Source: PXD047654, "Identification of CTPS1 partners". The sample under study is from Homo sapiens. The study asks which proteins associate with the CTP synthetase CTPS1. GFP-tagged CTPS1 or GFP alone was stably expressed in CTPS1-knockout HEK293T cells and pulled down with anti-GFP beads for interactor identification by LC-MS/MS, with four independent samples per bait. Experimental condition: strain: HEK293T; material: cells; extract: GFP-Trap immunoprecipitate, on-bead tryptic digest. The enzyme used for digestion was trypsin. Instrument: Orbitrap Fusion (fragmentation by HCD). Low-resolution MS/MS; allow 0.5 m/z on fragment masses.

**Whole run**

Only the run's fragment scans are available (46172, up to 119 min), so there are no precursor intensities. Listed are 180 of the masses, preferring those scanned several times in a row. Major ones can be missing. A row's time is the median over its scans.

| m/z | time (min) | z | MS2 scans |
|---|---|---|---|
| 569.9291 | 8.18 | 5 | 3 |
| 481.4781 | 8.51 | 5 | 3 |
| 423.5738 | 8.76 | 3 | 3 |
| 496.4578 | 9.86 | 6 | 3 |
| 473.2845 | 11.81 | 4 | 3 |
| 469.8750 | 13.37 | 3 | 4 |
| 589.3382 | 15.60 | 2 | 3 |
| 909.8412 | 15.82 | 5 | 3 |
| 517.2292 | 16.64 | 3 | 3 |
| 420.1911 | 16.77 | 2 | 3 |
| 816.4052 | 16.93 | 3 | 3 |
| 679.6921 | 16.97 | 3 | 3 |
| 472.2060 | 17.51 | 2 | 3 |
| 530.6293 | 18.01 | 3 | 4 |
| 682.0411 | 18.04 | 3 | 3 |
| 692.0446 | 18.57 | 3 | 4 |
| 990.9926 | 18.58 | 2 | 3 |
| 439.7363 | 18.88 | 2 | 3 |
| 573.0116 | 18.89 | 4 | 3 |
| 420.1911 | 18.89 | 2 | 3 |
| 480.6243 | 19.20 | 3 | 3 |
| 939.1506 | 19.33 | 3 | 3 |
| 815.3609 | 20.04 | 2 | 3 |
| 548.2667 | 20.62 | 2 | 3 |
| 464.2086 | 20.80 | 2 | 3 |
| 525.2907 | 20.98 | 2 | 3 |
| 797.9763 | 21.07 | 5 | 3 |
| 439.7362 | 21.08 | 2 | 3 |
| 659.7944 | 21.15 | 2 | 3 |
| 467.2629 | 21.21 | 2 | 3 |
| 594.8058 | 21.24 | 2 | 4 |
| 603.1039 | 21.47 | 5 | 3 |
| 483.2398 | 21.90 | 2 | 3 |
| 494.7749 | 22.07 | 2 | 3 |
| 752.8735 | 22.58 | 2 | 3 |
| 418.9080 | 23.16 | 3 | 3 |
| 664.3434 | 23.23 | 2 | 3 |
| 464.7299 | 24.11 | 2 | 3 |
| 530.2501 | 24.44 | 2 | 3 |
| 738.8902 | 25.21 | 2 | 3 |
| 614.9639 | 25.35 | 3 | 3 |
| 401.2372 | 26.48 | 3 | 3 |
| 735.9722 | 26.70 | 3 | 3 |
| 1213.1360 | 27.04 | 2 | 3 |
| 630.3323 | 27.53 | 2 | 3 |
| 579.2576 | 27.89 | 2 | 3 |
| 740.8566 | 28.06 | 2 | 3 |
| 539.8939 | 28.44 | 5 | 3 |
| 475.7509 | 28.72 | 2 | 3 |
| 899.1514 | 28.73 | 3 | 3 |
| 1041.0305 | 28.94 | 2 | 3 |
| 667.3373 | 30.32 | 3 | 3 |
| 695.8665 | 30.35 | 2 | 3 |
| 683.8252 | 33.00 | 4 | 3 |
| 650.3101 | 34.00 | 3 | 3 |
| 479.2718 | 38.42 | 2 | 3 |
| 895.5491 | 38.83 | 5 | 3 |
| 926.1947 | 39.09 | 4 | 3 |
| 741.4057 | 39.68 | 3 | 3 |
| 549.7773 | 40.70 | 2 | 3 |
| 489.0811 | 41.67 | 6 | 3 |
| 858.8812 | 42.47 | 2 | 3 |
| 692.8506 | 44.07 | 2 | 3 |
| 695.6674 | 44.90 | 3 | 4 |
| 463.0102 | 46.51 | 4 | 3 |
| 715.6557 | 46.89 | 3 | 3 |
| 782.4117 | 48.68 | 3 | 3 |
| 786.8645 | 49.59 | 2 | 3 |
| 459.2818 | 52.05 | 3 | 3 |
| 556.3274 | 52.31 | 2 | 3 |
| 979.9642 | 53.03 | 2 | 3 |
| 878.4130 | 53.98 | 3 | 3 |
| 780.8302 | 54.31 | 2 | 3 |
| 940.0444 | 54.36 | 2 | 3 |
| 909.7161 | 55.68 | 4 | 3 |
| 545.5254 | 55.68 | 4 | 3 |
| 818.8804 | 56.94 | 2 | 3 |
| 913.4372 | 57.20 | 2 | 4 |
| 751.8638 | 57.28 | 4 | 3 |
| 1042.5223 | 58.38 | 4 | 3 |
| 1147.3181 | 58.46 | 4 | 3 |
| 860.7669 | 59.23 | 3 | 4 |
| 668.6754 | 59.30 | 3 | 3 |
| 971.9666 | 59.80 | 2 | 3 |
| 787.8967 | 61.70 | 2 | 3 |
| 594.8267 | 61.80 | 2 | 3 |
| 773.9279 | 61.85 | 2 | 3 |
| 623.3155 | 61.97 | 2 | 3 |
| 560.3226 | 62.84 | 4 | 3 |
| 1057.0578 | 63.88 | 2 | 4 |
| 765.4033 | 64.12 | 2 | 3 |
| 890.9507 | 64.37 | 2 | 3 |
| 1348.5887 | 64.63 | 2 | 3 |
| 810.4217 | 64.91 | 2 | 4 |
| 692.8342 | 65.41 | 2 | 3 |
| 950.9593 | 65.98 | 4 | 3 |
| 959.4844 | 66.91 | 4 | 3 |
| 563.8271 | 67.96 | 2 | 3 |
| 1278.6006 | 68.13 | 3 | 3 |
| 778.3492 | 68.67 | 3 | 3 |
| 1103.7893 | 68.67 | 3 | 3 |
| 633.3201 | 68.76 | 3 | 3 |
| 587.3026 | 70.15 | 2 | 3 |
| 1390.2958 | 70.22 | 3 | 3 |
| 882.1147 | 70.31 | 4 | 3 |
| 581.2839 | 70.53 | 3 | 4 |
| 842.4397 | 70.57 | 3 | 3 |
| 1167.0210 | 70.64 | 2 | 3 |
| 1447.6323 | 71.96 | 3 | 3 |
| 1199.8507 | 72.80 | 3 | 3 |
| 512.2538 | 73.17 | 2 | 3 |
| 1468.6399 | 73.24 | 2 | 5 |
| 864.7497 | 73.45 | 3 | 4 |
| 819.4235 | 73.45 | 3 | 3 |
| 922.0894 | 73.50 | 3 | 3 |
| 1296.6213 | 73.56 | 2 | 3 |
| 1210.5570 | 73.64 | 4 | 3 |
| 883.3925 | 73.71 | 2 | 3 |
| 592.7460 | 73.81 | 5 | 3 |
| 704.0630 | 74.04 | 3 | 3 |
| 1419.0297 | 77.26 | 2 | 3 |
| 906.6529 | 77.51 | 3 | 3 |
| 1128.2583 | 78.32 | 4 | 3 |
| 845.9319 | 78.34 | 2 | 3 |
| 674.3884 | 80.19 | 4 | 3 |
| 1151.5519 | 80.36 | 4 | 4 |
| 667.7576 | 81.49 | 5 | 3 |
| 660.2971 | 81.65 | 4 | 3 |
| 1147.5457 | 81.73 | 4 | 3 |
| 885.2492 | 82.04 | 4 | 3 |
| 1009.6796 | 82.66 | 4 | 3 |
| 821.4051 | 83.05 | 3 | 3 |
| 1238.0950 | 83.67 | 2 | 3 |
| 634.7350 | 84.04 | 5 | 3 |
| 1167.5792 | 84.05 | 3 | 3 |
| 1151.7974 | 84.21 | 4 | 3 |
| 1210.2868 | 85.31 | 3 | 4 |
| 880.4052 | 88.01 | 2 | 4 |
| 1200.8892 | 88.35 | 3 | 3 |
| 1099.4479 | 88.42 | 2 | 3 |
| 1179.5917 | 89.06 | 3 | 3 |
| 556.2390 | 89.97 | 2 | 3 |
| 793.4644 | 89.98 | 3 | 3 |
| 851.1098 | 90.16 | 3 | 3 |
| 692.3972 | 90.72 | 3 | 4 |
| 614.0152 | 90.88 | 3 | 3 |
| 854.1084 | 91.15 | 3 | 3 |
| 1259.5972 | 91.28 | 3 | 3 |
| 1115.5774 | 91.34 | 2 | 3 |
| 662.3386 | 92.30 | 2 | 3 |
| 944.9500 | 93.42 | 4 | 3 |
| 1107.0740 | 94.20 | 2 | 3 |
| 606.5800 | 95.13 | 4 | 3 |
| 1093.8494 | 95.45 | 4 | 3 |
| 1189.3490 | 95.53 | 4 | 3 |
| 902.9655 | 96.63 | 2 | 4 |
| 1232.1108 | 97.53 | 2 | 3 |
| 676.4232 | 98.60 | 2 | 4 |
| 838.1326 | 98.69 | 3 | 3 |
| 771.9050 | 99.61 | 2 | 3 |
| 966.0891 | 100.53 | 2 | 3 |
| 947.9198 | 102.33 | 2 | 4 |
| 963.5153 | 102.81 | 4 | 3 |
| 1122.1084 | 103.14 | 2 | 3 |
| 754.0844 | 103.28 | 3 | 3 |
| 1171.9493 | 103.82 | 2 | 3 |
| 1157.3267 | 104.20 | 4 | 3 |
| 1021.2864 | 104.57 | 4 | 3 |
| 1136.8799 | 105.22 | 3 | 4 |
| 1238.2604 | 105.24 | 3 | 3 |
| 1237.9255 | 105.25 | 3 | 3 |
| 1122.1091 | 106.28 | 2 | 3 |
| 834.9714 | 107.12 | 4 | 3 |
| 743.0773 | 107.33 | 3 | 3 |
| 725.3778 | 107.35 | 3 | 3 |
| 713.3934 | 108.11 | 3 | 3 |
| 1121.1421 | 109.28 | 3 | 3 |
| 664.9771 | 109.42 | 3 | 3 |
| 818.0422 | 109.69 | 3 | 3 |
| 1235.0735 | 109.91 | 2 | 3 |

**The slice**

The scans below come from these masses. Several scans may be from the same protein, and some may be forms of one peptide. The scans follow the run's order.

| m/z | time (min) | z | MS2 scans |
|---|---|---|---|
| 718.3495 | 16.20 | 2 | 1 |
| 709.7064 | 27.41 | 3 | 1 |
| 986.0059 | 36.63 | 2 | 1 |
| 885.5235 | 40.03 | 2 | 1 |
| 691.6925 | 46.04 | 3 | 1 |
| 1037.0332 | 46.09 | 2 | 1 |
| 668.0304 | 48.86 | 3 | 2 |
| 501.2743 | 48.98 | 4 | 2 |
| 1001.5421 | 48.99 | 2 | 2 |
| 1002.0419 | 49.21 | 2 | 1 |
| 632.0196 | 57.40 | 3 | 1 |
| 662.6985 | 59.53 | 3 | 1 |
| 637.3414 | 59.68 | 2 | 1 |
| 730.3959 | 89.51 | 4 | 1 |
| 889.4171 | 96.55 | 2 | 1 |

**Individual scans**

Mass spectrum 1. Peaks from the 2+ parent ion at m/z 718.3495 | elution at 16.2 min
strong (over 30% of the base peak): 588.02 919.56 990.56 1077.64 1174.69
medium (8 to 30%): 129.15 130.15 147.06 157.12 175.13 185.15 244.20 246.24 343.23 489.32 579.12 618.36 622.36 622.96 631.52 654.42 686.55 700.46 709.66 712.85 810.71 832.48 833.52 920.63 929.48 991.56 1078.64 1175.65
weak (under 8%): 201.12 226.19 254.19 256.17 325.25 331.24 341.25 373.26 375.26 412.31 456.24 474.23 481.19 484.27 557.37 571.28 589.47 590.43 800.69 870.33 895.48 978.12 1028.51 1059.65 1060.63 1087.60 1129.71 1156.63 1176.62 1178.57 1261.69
Fragment ions:
246.24	y2
375.26	y3
489.32	y4
618.36	y5
832.48	y7
919.56	y8
990.56	y9
1077.64	y10
1174.69	y11
588.02	y11^2+
631.52	y12^2+
175.13	b2
129.15	y1-H2O
1059.65	y10-H2O
1156.63	y11-H2O
622.36	y12-H2O^2+
157.12	b2-H2O
244.20	b3-H2O
341.25	b4-H2O
929.48	b10-H2O
331.24	a4
147.06	a2 or y1
709.66	prec-H2O^2+
833.52	y7 isotope
920.63	y8 isotope
991.56	y9 isotope
1078.64	y10 isotope
1175.65	y11 isotope
What it could be:
  SSSPSASLTENEVK	99%
From: a variant or close relative of Histone-lysine N-methyltransferase NSD2 (NSD2, O96028)

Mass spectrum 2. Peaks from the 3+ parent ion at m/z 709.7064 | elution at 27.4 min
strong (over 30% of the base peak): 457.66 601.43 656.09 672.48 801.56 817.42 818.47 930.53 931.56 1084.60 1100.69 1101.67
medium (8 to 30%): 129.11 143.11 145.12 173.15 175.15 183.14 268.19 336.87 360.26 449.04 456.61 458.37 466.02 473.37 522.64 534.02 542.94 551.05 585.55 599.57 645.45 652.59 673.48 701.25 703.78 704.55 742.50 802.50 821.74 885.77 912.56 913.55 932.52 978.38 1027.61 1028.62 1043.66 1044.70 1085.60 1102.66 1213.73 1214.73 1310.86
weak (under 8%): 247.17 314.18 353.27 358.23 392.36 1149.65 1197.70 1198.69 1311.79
Fragment ions:
175.15	y1
360.26	y3
473.37	y4
601.43	y5
672.48	y6
336.87	y6^2+
801.56	y7
930.53	y8
466.02	y8^2+
1043.66	y9
522.64	y9^2+
1100.69	y10
551.05	y10^2+
1213.73	y11
1310.86	y12
656.09	y12^2+
821.74	y15^2+
885.77	y16^2+
978.38	y18^2+
652.59	y18^3+
173.15	b2
358.23	b4
817.42	b8
457.66	b9^2+
1027.61	b10
1084.60	b11
542.94	b11^2+
1197.70	b12
599.57	b12^2+
392.36	y7-H2O^2+
912.56	y8-H2O
534.02	b11-H2O^2+
145.12	a2
703.78	prec-H2O^3+
673.48	y6 isotope
802.50	y7 isotope
818.47	b8 isotope
931.56	y8 isotope
1028.62	b10 isotope
1044.70	y9 isotope
1085.60	b11 isotope
1101.67	y10 isotope
1198.69	b12 isotope
1214.73	y11 isotope
1311.79	y12 isotope
What it could be:
  TAGQKDSEPLGIEEAQIGKR	99%
From: DNA-directed RNA polymerase I subunit RPA1 (POLR1A, O95602)

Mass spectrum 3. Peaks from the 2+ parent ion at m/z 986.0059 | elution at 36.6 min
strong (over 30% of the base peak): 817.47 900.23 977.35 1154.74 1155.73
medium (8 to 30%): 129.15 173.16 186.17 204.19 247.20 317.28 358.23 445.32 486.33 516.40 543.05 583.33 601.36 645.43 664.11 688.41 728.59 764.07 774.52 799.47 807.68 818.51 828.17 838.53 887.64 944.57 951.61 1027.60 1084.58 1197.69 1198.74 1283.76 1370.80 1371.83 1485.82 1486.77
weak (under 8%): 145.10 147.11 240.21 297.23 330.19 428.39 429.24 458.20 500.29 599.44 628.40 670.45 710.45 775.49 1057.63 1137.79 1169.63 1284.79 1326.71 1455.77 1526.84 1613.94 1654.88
Against scan 2, this peptide measures about 156.10 Da lighter. The peaks in common include scan 2's b2, b4, b8, b10, b11, b11^2+, b12 and b12^2+. Moved by the same mass: that scan's y3 to 204.19 (y2 here), y4 to 317.28 (y3 here), y5 to 445.32 (y4 here), y6 to 516.40 (y5 here), y7 to 645.43 (y6 here).
Fragment ions:
147.11	y1
204.19	y2
317.28	y3
445.32	y4
516.40	y5
645.43	y6
774.52	y7
887.64	y8
944.57	y9
1057.63	y10
1154.74	y11
1283.76	y12
1370.80	y13
1485.82	y14
1613.94	y15
807.68	y15^2+
900.23	y17^2+
173.16	b2
358.23	b4
486.33	b5
601.36	b6
688.41	b7
817.47	b8
1027.60	b10
1084.58	b11
543.05	b11^2+
1197.69	b12
599.44	b12^2+
1326.71	b13
664.11	b13^2+
1455.77	b14
728.59	b14^2+
1526.84	b15
764.07	b15^2+
1654.88	b16
828.17	b16^2+
129.15	y1-H2O
186.17	y2-H2O
428.39	y4-NH3
628.40	y6-NH3
1137.79	y11-NH3
583.33	b6-H2O
670.45	b7-H2O
799.47	b8-H2O
145.10	a2
330.19	a4
1169.63	a12
977.35	prec-H2O^2+
775.49	y7 isotope
818.51	b8 isotope
1155.73	y11 isotope
1198.74	b12 isotope
1284.79	y12 isotope
1371.83	y13 isotope
1486.77	y14 isotope
What it could be:
  TAGQKDSEPLGIEEAQIGK	99%
From: DNA-directed RNA polymerase I subunit RPA1 (POLR1A, O95602)

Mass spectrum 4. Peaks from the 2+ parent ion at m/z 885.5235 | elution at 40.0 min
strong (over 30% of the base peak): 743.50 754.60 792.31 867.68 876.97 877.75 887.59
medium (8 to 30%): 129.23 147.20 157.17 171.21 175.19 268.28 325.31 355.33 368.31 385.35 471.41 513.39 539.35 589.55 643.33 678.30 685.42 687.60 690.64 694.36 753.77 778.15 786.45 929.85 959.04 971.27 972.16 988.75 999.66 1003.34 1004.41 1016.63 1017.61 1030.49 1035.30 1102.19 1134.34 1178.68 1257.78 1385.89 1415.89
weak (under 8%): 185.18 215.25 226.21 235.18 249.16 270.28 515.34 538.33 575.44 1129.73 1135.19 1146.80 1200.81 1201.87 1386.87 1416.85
Fragment ions:
175.19	y1
385.35	y3
513.39	y4
754.60	y6
1200.81	y10
1415.89	y13
786.45	y14^2+
355.33	b3
887.59	b9
1016.63	b10
1129.73	b11
1257.78	b12
1385.89	b13
157.17	y1-H2O
270.28	y2-H2O
368.31	y3-NH3
999.66	b10-NH3
171.21	a2
876.97	prec-H2O^2+
1017.61	b10 isotope
1386.87	b13 isotope
1416.85	y13 isotope
What it could be:
  VVRGGTGLFELKQPLR	99%
From: DNA-directed RNA polymerase I subunit RPA1 (POLR1A, O95602)

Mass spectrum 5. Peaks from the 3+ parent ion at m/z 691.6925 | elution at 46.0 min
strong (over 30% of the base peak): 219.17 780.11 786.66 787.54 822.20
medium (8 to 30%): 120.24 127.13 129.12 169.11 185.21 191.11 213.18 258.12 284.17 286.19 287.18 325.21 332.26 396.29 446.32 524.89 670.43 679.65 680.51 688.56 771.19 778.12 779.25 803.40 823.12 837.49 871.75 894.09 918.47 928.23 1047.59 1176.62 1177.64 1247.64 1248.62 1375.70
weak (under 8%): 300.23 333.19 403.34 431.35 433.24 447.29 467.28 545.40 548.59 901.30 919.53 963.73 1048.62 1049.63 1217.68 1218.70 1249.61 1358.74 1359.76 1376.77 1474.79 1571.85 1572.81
Fragment ions:
446.32	y4
545.40	y5
803.40	y8
918.47	y9
1047.59	y10
1176.62	y11
1247.64	y12
1375.70	y13
688.56	y13^2+
1474.79	y14
1571.85	y15
786.66	y15^2+
822.20	y16^2+
548.59	y16^3+
928.23	y18^2+
963.73	y19^2+
219.17	b2
431.35	b4
300.23	b6^2+
129.12	y1-H2O
1358.74	y13-NH3
191.11	a2
403.34	a4
332.26	y3 or b3
670.43	a7 or b13-H2O^2+
679.65	b13^2+ or y13-H2O^2+
871.75	y17^2+ or b17^2+
919.53	y9 isotope
1048.62	y10 isotope
1177.64	y11 isotope
1248.62	y12 isotope
1359.76	y13-NH3 isotope
1376.77	y13 isotope
1572.81	y15 isotope
What it could be:
  FALVAPVQAEEDSGNVNGKK	99%
From: Histone-lysine N-methyltransferase NSD2 (NSD2, O96028)

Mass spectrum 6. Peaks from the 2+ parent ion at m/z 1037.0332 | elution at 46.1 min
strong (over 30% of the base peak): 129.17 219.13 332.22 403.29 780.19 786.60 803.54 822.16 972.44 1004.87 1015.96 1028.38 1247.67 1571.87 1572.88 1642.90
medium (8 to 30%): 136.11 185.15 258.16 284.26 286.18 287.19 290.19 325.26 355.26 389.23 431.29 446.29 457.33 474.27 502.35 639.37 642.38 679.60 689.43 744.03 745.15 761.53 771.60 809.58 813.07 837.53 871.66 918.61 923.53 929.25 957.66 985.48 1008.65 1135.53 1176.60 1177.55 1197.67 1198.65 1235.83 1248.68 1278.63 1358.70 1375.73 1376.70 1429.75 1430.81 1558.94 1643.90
The same neutral mass as scan 5, at another charge and at about the same time. The peaks in common include that scan's y8, y9, y11, y12, y13, y15, y15^2+ and y16^2+.
Fragment ions:
446.29	y4
803.54	y8
918.61	y9
1176.60	y11
1247.67	y12
1375.73	y13
1571.87	y15
786.60	y15^2+
1642.90	y16
822.16	y16^2+
871.66	y17^2+
219.13	b2
431.29	b4
502.35	b5
129.17	y1-H2O
258.16	y2-NH3
642.38	y6-NH3
1358.70	y13-NH3
813.07	y16-H2O^2+
809.58	b8-NH3
1008.65	b10-H2O
403.29	a4
474.27	a5
332.22	b3 or y3
1028.38	prec-H2O^2+
1177.55	y11 isotope
1248.68	y12 isotope
1376.70	y13 isotope
1572.88	y15 isotope
1643.90	y16 isotope
What it could be:
  FALVAPVQAEEDSGNVNGKK	98%
From: Histone-lysine N-methyltransferase NSD2 (NSD2, O96028)

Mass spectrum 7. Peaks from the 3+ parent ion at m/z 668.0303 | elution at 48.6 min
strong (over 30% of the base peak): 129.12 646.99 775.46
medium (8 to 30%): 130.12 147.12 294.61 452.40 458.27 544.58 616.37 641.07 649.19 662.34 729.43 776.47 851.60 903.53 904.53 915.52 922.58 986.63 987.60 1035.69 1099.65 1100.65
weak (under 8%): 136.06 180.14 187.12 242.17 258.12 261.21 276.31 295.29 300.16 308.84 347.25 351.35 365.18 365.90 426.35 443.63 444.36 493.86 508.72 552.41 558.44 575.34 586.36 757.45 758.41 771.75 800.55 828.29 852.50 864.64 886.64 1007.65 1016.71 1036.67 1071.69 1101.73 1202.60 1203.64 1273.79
Fragment ions:
147.12	y1
276.31	y2
347.25	y3
575.34	y5
775.46	y7
903.53	y8
452.40	y8^2+
1016.71	y9
544.58	y10^2+
1202.60	y11
1273.79	y12
616.37	b5
308.84	b5^2+
729.43	b6
915.52	b8
458.27	b8^2+
986.63	b9
493.86	b9^2+
1099.65	b10
258.12	y2-H2O
757.45	y7-H2O
649.19	b12-H2O^2+
662.34	prec-H2O^3+
776.47	y7 isotope
904.53	y8 isotope
987.60	b9 isotope
1100.65	b10 isotope
1203.64	y11 isotope
What it could be:
  VRM[Oxidation]NVLADALKSINNAEK	99%
From: Small ribosomal subunit protein uS8 (RPS15A, P62244)

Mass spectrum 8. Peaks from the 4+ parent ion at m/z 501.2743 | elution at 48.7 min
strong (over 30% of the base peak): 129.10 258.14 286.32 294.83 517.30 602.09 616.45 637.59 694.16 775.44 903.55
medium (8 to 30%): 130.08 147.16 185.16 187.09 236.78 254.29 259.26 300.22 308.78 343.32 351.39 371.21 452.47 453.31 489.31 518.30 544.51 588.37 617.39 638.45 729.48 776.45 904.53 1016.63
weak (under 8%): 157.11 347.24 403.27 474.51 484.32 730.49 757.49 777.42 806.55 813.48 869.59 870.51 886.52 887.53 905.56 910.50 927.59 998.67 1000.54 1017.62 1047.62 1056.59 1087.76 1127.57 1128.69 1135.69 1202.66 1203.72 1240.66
The same neutral mass as scan 7, at another charge and at about the same time. Recurring here: that scan's y1, y3, y7, y8, y8^2+, y9, y10^2+ and y11.
Fragment ions:
147.16	y1
347.24	y3
775.44	y7
903.55	y8
452.47	y8^2+
1016.63	y9
1087.76	y10
544.51	y10^2+
1202.66	y11
602.09	y11^2+
637.59	y12^2+
694.16	y13^2+
403.27	b3
517.30	b4
616.45	b5
308.78	b5^2+
729.48	b6
258.14	y2-H2O
757.49	y7-H2O
886.52	y8-NH3
998.67	y9-H2O
489.31	a4
588.37	a5
518.30	b4 isotope
617.39	b5 isotope
730.49	b6 isotope
776.45	y7 isotope
904.53	y8 isotope
1017.62	y9 isotope
1203.72	y11 isotope
What it could be:
  VRM[Oxidation]NVLADALKSINNAEK	99%
From: Small ribosomal subunit protein uS8 (RPS15A, P62244)

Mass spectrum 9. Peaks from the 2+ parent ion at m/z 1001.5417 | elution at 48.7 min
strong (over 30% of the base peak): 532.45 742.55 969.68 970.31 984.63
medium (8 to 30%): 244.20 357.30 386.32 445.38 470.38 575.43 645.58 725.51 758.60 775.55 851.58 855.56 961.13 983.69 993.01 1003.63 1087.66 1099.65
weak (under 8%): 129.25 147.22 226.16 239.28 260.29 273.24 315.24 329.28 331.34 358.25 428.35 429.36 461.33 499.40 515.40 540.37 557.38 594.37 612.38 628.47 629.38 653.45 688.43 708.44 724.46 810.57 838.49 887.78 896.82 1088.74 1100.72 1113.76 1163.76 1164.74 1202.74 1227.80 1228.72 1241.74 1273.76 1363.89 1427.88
Same neutral mass as scan 7, in a different charge state and at about the same time. Shared peaks include scan 7's b10, y1, y5, y7, y11 and y12.
Fragment ions:
147.22	y1
461.33	y4
575.43	y5
688.43	y6
775.55	y7
1087.66	y10
1202.74	y11
1273.76	y12
1099.65	b10
1227.80	b11
1427.88	b13
129.25	y1-H2O
329.28	y3-H2O
557.38	y5-H2O
758.60	y7-NH3
239.28	b2-NH3
386.32	b3-NH3
499.40	b4-H2O
969.68	b9-NH3
1088.74	y10 isotope
1100.72	b10 isotope
1228.72	b11 isotope
What it could be:
  VRM[Oxidation]NVLADALKSINNAEK	99%
From: Small ribosomal subunit protein uS8 (RPS15A, P62244)

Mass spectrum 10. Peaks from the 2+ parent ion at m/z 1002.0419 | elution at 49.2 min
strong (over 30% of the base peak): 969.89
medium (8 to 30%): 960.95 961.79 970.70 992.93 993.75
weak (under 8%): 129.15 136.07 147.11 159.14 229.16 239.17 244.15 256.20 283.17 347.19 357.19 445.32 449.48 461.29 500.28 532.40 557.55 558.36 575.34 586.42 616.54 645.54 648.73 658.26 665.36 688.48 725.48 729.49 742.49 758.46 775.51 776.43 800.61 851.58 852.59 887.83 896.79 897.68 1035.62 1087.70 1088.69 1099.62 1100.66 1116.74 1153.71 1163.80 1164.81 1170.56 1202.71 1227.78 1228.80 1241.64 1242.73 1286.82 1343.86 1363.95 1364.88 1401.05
Fragment ions:
461.29	y4
575.34	y5
688.48	y6
775.51	y7
1087.70	y10
1202.71	y11
256.20	b2
729.49	b6
1099.62	b10
1227.78	b11
129.15	y1-H2O
758.46	y7-NH3
239.17	b2-NH3
500.28	b4-NH3
1286.82	a12
992.93	prec-H2O^2+
776.43	y7 isotope
1088.69	y10 isotope
1100.66	b10 isotope
1228.80	b11 isotope
What it could be:
  VRM[Oxidation]NVLADALKSINNAEK selected as M+1	99%
From: Small ribosomal subunit protein uS8 (RPS15A, P62244)

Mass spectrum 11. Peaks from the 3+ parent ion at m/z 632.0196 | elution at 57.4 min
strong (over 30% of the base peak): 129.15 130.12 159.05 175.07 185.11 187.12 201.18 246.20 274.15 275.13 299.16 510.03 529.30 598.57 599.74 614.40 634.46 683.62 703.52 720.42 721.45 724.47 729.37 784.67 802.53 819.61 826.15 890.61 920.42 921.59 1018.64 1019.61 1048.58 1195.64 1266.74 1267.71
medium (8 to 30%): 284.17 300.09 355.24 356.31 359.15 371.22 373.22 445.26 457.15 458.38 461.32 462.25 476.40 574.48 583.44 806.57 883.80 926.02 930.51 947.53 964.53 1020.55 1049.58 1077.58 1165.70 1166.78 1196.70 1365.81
Fragment ions:
806.57	y6
461.32	y7^2+
1018.64	y8
510.03	y8^2+
1165.70	y9
1266.74	y10
1365.81	y11
683.62	y11^2+
883.80	y15^2+
371.22	b3
529.30	b5
729.37	b7
129.15	y1-H2O
574.48	y9-H2O^2+
583.44	y9^2+ or b15^3+
1019.61	y8 isotope
1267.71	y10 isotope
What it could be:
  KELSAVTFPDIIRNYK	99%
From: Signal transducer and activator of transcription 1-alpha/beta (STAT1, P42224)

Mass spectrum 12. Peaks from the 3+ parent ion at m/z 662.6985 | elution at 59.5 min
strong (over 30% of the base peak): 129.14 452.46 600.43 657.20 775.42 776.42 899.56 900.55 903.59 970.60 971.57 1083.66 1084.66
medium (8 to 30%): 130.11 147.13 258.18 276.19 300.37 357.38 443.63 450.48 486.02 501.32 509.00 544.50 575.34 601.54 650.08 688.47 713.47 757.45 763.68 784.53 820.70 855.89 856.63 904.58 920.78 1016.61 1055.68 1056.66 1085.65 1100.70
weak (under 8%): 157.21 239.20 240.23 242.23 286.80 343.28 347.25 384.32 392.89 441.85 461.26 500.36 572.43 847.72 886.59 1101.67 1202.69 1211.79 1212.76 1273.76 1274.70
Relative to scan 8, this peptide measures about 15.99 Da lighter. Shared peaks include scan 8's y1, y3, y7, y8, y8^2+, y9, y10^2+ and y11. Moved by the same mass: that scan's b4 to 501.32, b5 to 600.43, b6 to 713.47.
Fragment ions:
147.13	y1
276.19	y2
347.25	y3
461.26	y4
575.34	y5
688.47	y6
775.42	y7
903.59	y8
452.46	y8^2+
1016.61	y9
509.00	y9^2+
544.50	y10^2+
1202.69	y11
1273.76	y12
501.32	b4
600.43	b5
713.47	b6
357.38	b6^2+
784.53	b7
392.89	b7^2+
899.56	b8
450.48	b8^2+
970.60	b9
486.02	b9^2+
1083.66	b10
1211.79	b11
650.08	b12^2+
763.68	b14^2+
820.70	b15^2+
855.89	b16^2+
920.78	b17^2+
258.18	y2-H2O
757.45	y7-H2O
886.59	y8-NH3
239.20	b2-NH3
572.43	a5
601.54	b5 isotope
776.42	y7 isotope
900.55	b8 isotope
904.58	y8 isotope
971.57	b9 isotope
1084.66	b10 isotope
1212.76	b11 isotope
1274.70	y12 isotope
What it could be:
  VRMNVLADALKSINNAEK	99%
From: Small ribosomal subunit protein uS8 (RPS15A, P62244)

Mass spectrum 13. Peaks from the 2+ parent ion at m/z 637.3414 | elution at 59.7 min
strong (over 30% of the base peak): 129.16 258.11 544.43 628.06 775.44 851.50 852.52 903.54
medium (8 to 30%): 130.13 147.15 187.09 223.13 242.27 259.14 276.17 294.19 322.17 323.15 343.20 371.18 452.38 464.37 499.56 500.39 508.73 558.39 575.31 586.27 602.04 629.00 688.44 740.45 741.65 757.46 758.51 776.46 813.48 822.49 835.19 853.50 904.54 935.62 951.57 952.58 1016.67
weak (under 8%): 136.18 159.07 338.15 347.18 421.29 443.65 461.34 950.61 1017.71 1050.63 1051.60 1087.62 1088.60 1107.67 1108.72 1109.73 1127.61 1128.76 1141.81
Compared with scan 12, the neutral mass is about 712.41 Da lighter. The peaks in common include that scan's y5, y6, y7, y8, y8^2+, y9, y9^2+ and y10^2+. Moved by the same mass, divided by the ion's charge: that scan's b8 to 187.09 (b2 here), b9 to 258.11 (b3 here), b10 to 371.18 (b4 here), b15^2+ to 464.37 (b9^2+ here).
Fragment ions:
147.15	y1
276.17	y2
347.18	y3
461.34	y4
575.31	y5
688.44	y6
775.44	y7
903.54	y8
452.38	y8^2+
1016.67	y9
508.73	y9^2+
1087.62	y10
544.43	y10^2+
602.04	y11^2+
187.09	b2
258.11	b3
371.18	b4
586.27	b6
813.48	b8
464.37	b9^2+
1127.61	b11
129.16	y1-H2O
159.07	a2
343.20	a4
628.06	prec-H2O^2+
776.46	y7 isotope
904.54	y8 isotope
1017.71	y9 isotope
1088.60	y10 isotope
What it could be:
  ADALKSINNAEK	99%
From: Small ribosomal subunit protein uS8 (RPS15A, P62244)

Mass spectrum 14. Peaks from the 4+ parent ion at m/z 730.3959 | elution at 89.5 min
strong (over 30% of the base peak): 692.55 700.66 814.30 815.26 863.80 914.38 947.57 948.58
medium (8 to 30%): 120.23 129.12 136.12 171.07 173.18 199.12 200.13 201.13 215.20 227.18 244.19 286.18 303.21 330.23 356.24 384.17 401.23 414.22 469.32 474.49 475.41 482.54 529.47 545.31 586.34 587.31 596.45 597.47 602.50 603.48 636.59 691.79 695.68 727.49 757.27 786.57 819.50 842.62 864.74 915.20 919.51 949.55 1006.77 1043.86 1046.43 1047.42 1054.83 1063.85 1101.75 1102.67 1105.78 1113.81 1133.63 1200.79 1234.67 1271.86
Fragment ions:
303.21	y2
529.47	y4
727.49	y6
842.62	y7
1101.75	y9
1200.79	y10
1271.86	y11
636.59	y11^2+
700.66	y12^2+
757.27	y13^2+
814.30	y14^2+
863.80	y15^2+
914.38	y16^2+
1006.77	y18^2+
1063.85	y19^2+
171.07	b2
286.18	b3
414.22	b4
545.31	b5
692.55	b6
129.12	y1-H2O
947.57	b9-NH3
120.23	F immonium
1102.67	y9 isotope
What it could be:
  LGDQMFTNGQTVNLQAVMKDVVLIRK	99%
From: DNA-directed RNA polymerase I subunit RPA1 (POLR1A, O95602)

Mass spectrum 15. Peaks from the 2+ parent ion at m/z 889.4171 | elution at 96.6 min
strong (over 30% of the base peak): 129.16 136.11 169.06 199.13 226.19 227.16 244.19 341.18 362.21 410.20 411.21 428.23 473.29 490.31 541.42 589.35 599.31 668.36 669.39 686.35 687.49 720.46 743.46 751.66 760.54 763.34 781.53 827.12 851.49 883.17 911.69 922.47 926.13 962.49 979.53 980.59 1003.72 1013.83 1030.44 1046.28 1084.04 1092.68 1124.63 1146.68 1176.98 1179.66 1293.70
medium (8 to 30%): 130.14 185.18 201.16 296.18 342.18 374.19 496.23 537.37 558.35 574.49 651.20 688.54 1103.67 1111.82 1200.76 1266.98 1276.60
Fragment ions:
362.21	y4
490.31	y5
589.35	y6
720.46	y7
851.49	y8
979.53	y9
1092.68	y10
1179.66	y11
1293.70	y12
760.54	y14^2+
599.31	b5
686.35	b6
129.16	y1-H2O
201.16	y2-NH3
1276.60	y12-NH3
668.36	b6-H2O
687.49	b6 isotope
980.59	y9 isotope
What it could be:
  [Gln->pyro-Glu]-QFPENSLQMMVQSGAK	99%
From: DNA-directed RNA polymerase I subunit RPA1 (POLR1A, O95602)

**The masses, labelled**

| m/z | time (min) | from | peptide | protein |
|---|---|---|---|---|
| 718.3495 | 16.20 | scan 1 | SSSPSASLTENEVK | a variant or close relative of NSD2 |
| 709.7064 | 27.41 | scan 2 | TAGQKDSEPLGIEEAQIGKR | POLR1A |
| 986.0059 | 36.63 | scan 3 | TAGQKDSEPLGIEEAQIGK | POLR1A |
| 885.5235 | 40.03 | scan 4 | VVRGGTGLFELKQPLR | POLR1A |
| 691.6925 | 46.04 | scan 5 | FALVAPVQAEEDSGNVNGKK | NSD2 |
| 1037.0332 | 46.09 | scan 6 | FALVAPVQAEEDSGNVNGKK | NSD2 |
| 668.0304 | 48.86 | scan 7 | VRM[Oxidation]NVLADALKSINNAEK | RPS15A |
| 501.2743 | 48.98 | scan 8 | VRM[Oxidation]NVLADALKSINNAEK | RPS15A |
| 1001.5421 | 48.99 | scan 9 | VRM[Oxidation]NVLADALKSINNAEK | RPS15A |
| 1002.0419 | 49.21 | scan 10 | VRM[Oxidation]NVLADALKSINNAEK selected as M+1 | RPS15A |
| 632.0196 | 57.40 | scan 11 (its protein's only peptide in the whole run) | KELSAVTFPDIIRNYK | STAT1 (rests on one peptide) |
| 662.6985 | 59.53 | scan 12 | VRMNVLADALKSINNAEK | RPS15A |
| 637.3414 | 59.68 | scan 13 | ADALKSINNAEK | RPS15A |
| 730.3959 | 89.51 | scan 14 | LGDQMFTNGQTVNLQAVMKDVVLIRK | POLR1A |
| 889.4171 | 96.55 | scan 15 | [Gln->pyro-Glu]-QFPENSLQMMVQSGAK | POLR1A |

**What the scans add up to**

- Scans 1, 5 and 6: 2 peptides of Histone-lysine N-methyltransferase NSD2 (NSD2, O96028) or of its close relatives.
- Scans 2, 3, 4, 14 and 15: 5 peptides of DNA-directed RNA polymerase I subunit RPA1 (POLR1A, O95602). These scans cover residues 234-253, 315-340, 888-903 and 1705-1720 of its 1720 residues.
- Scans 7, 8, 9, 10, 12 and 13: 2 peptides of Small ribosomal subunit protein uS8 (RPS15A, P62244). These scans cover residues 2-19 of its 130 residues.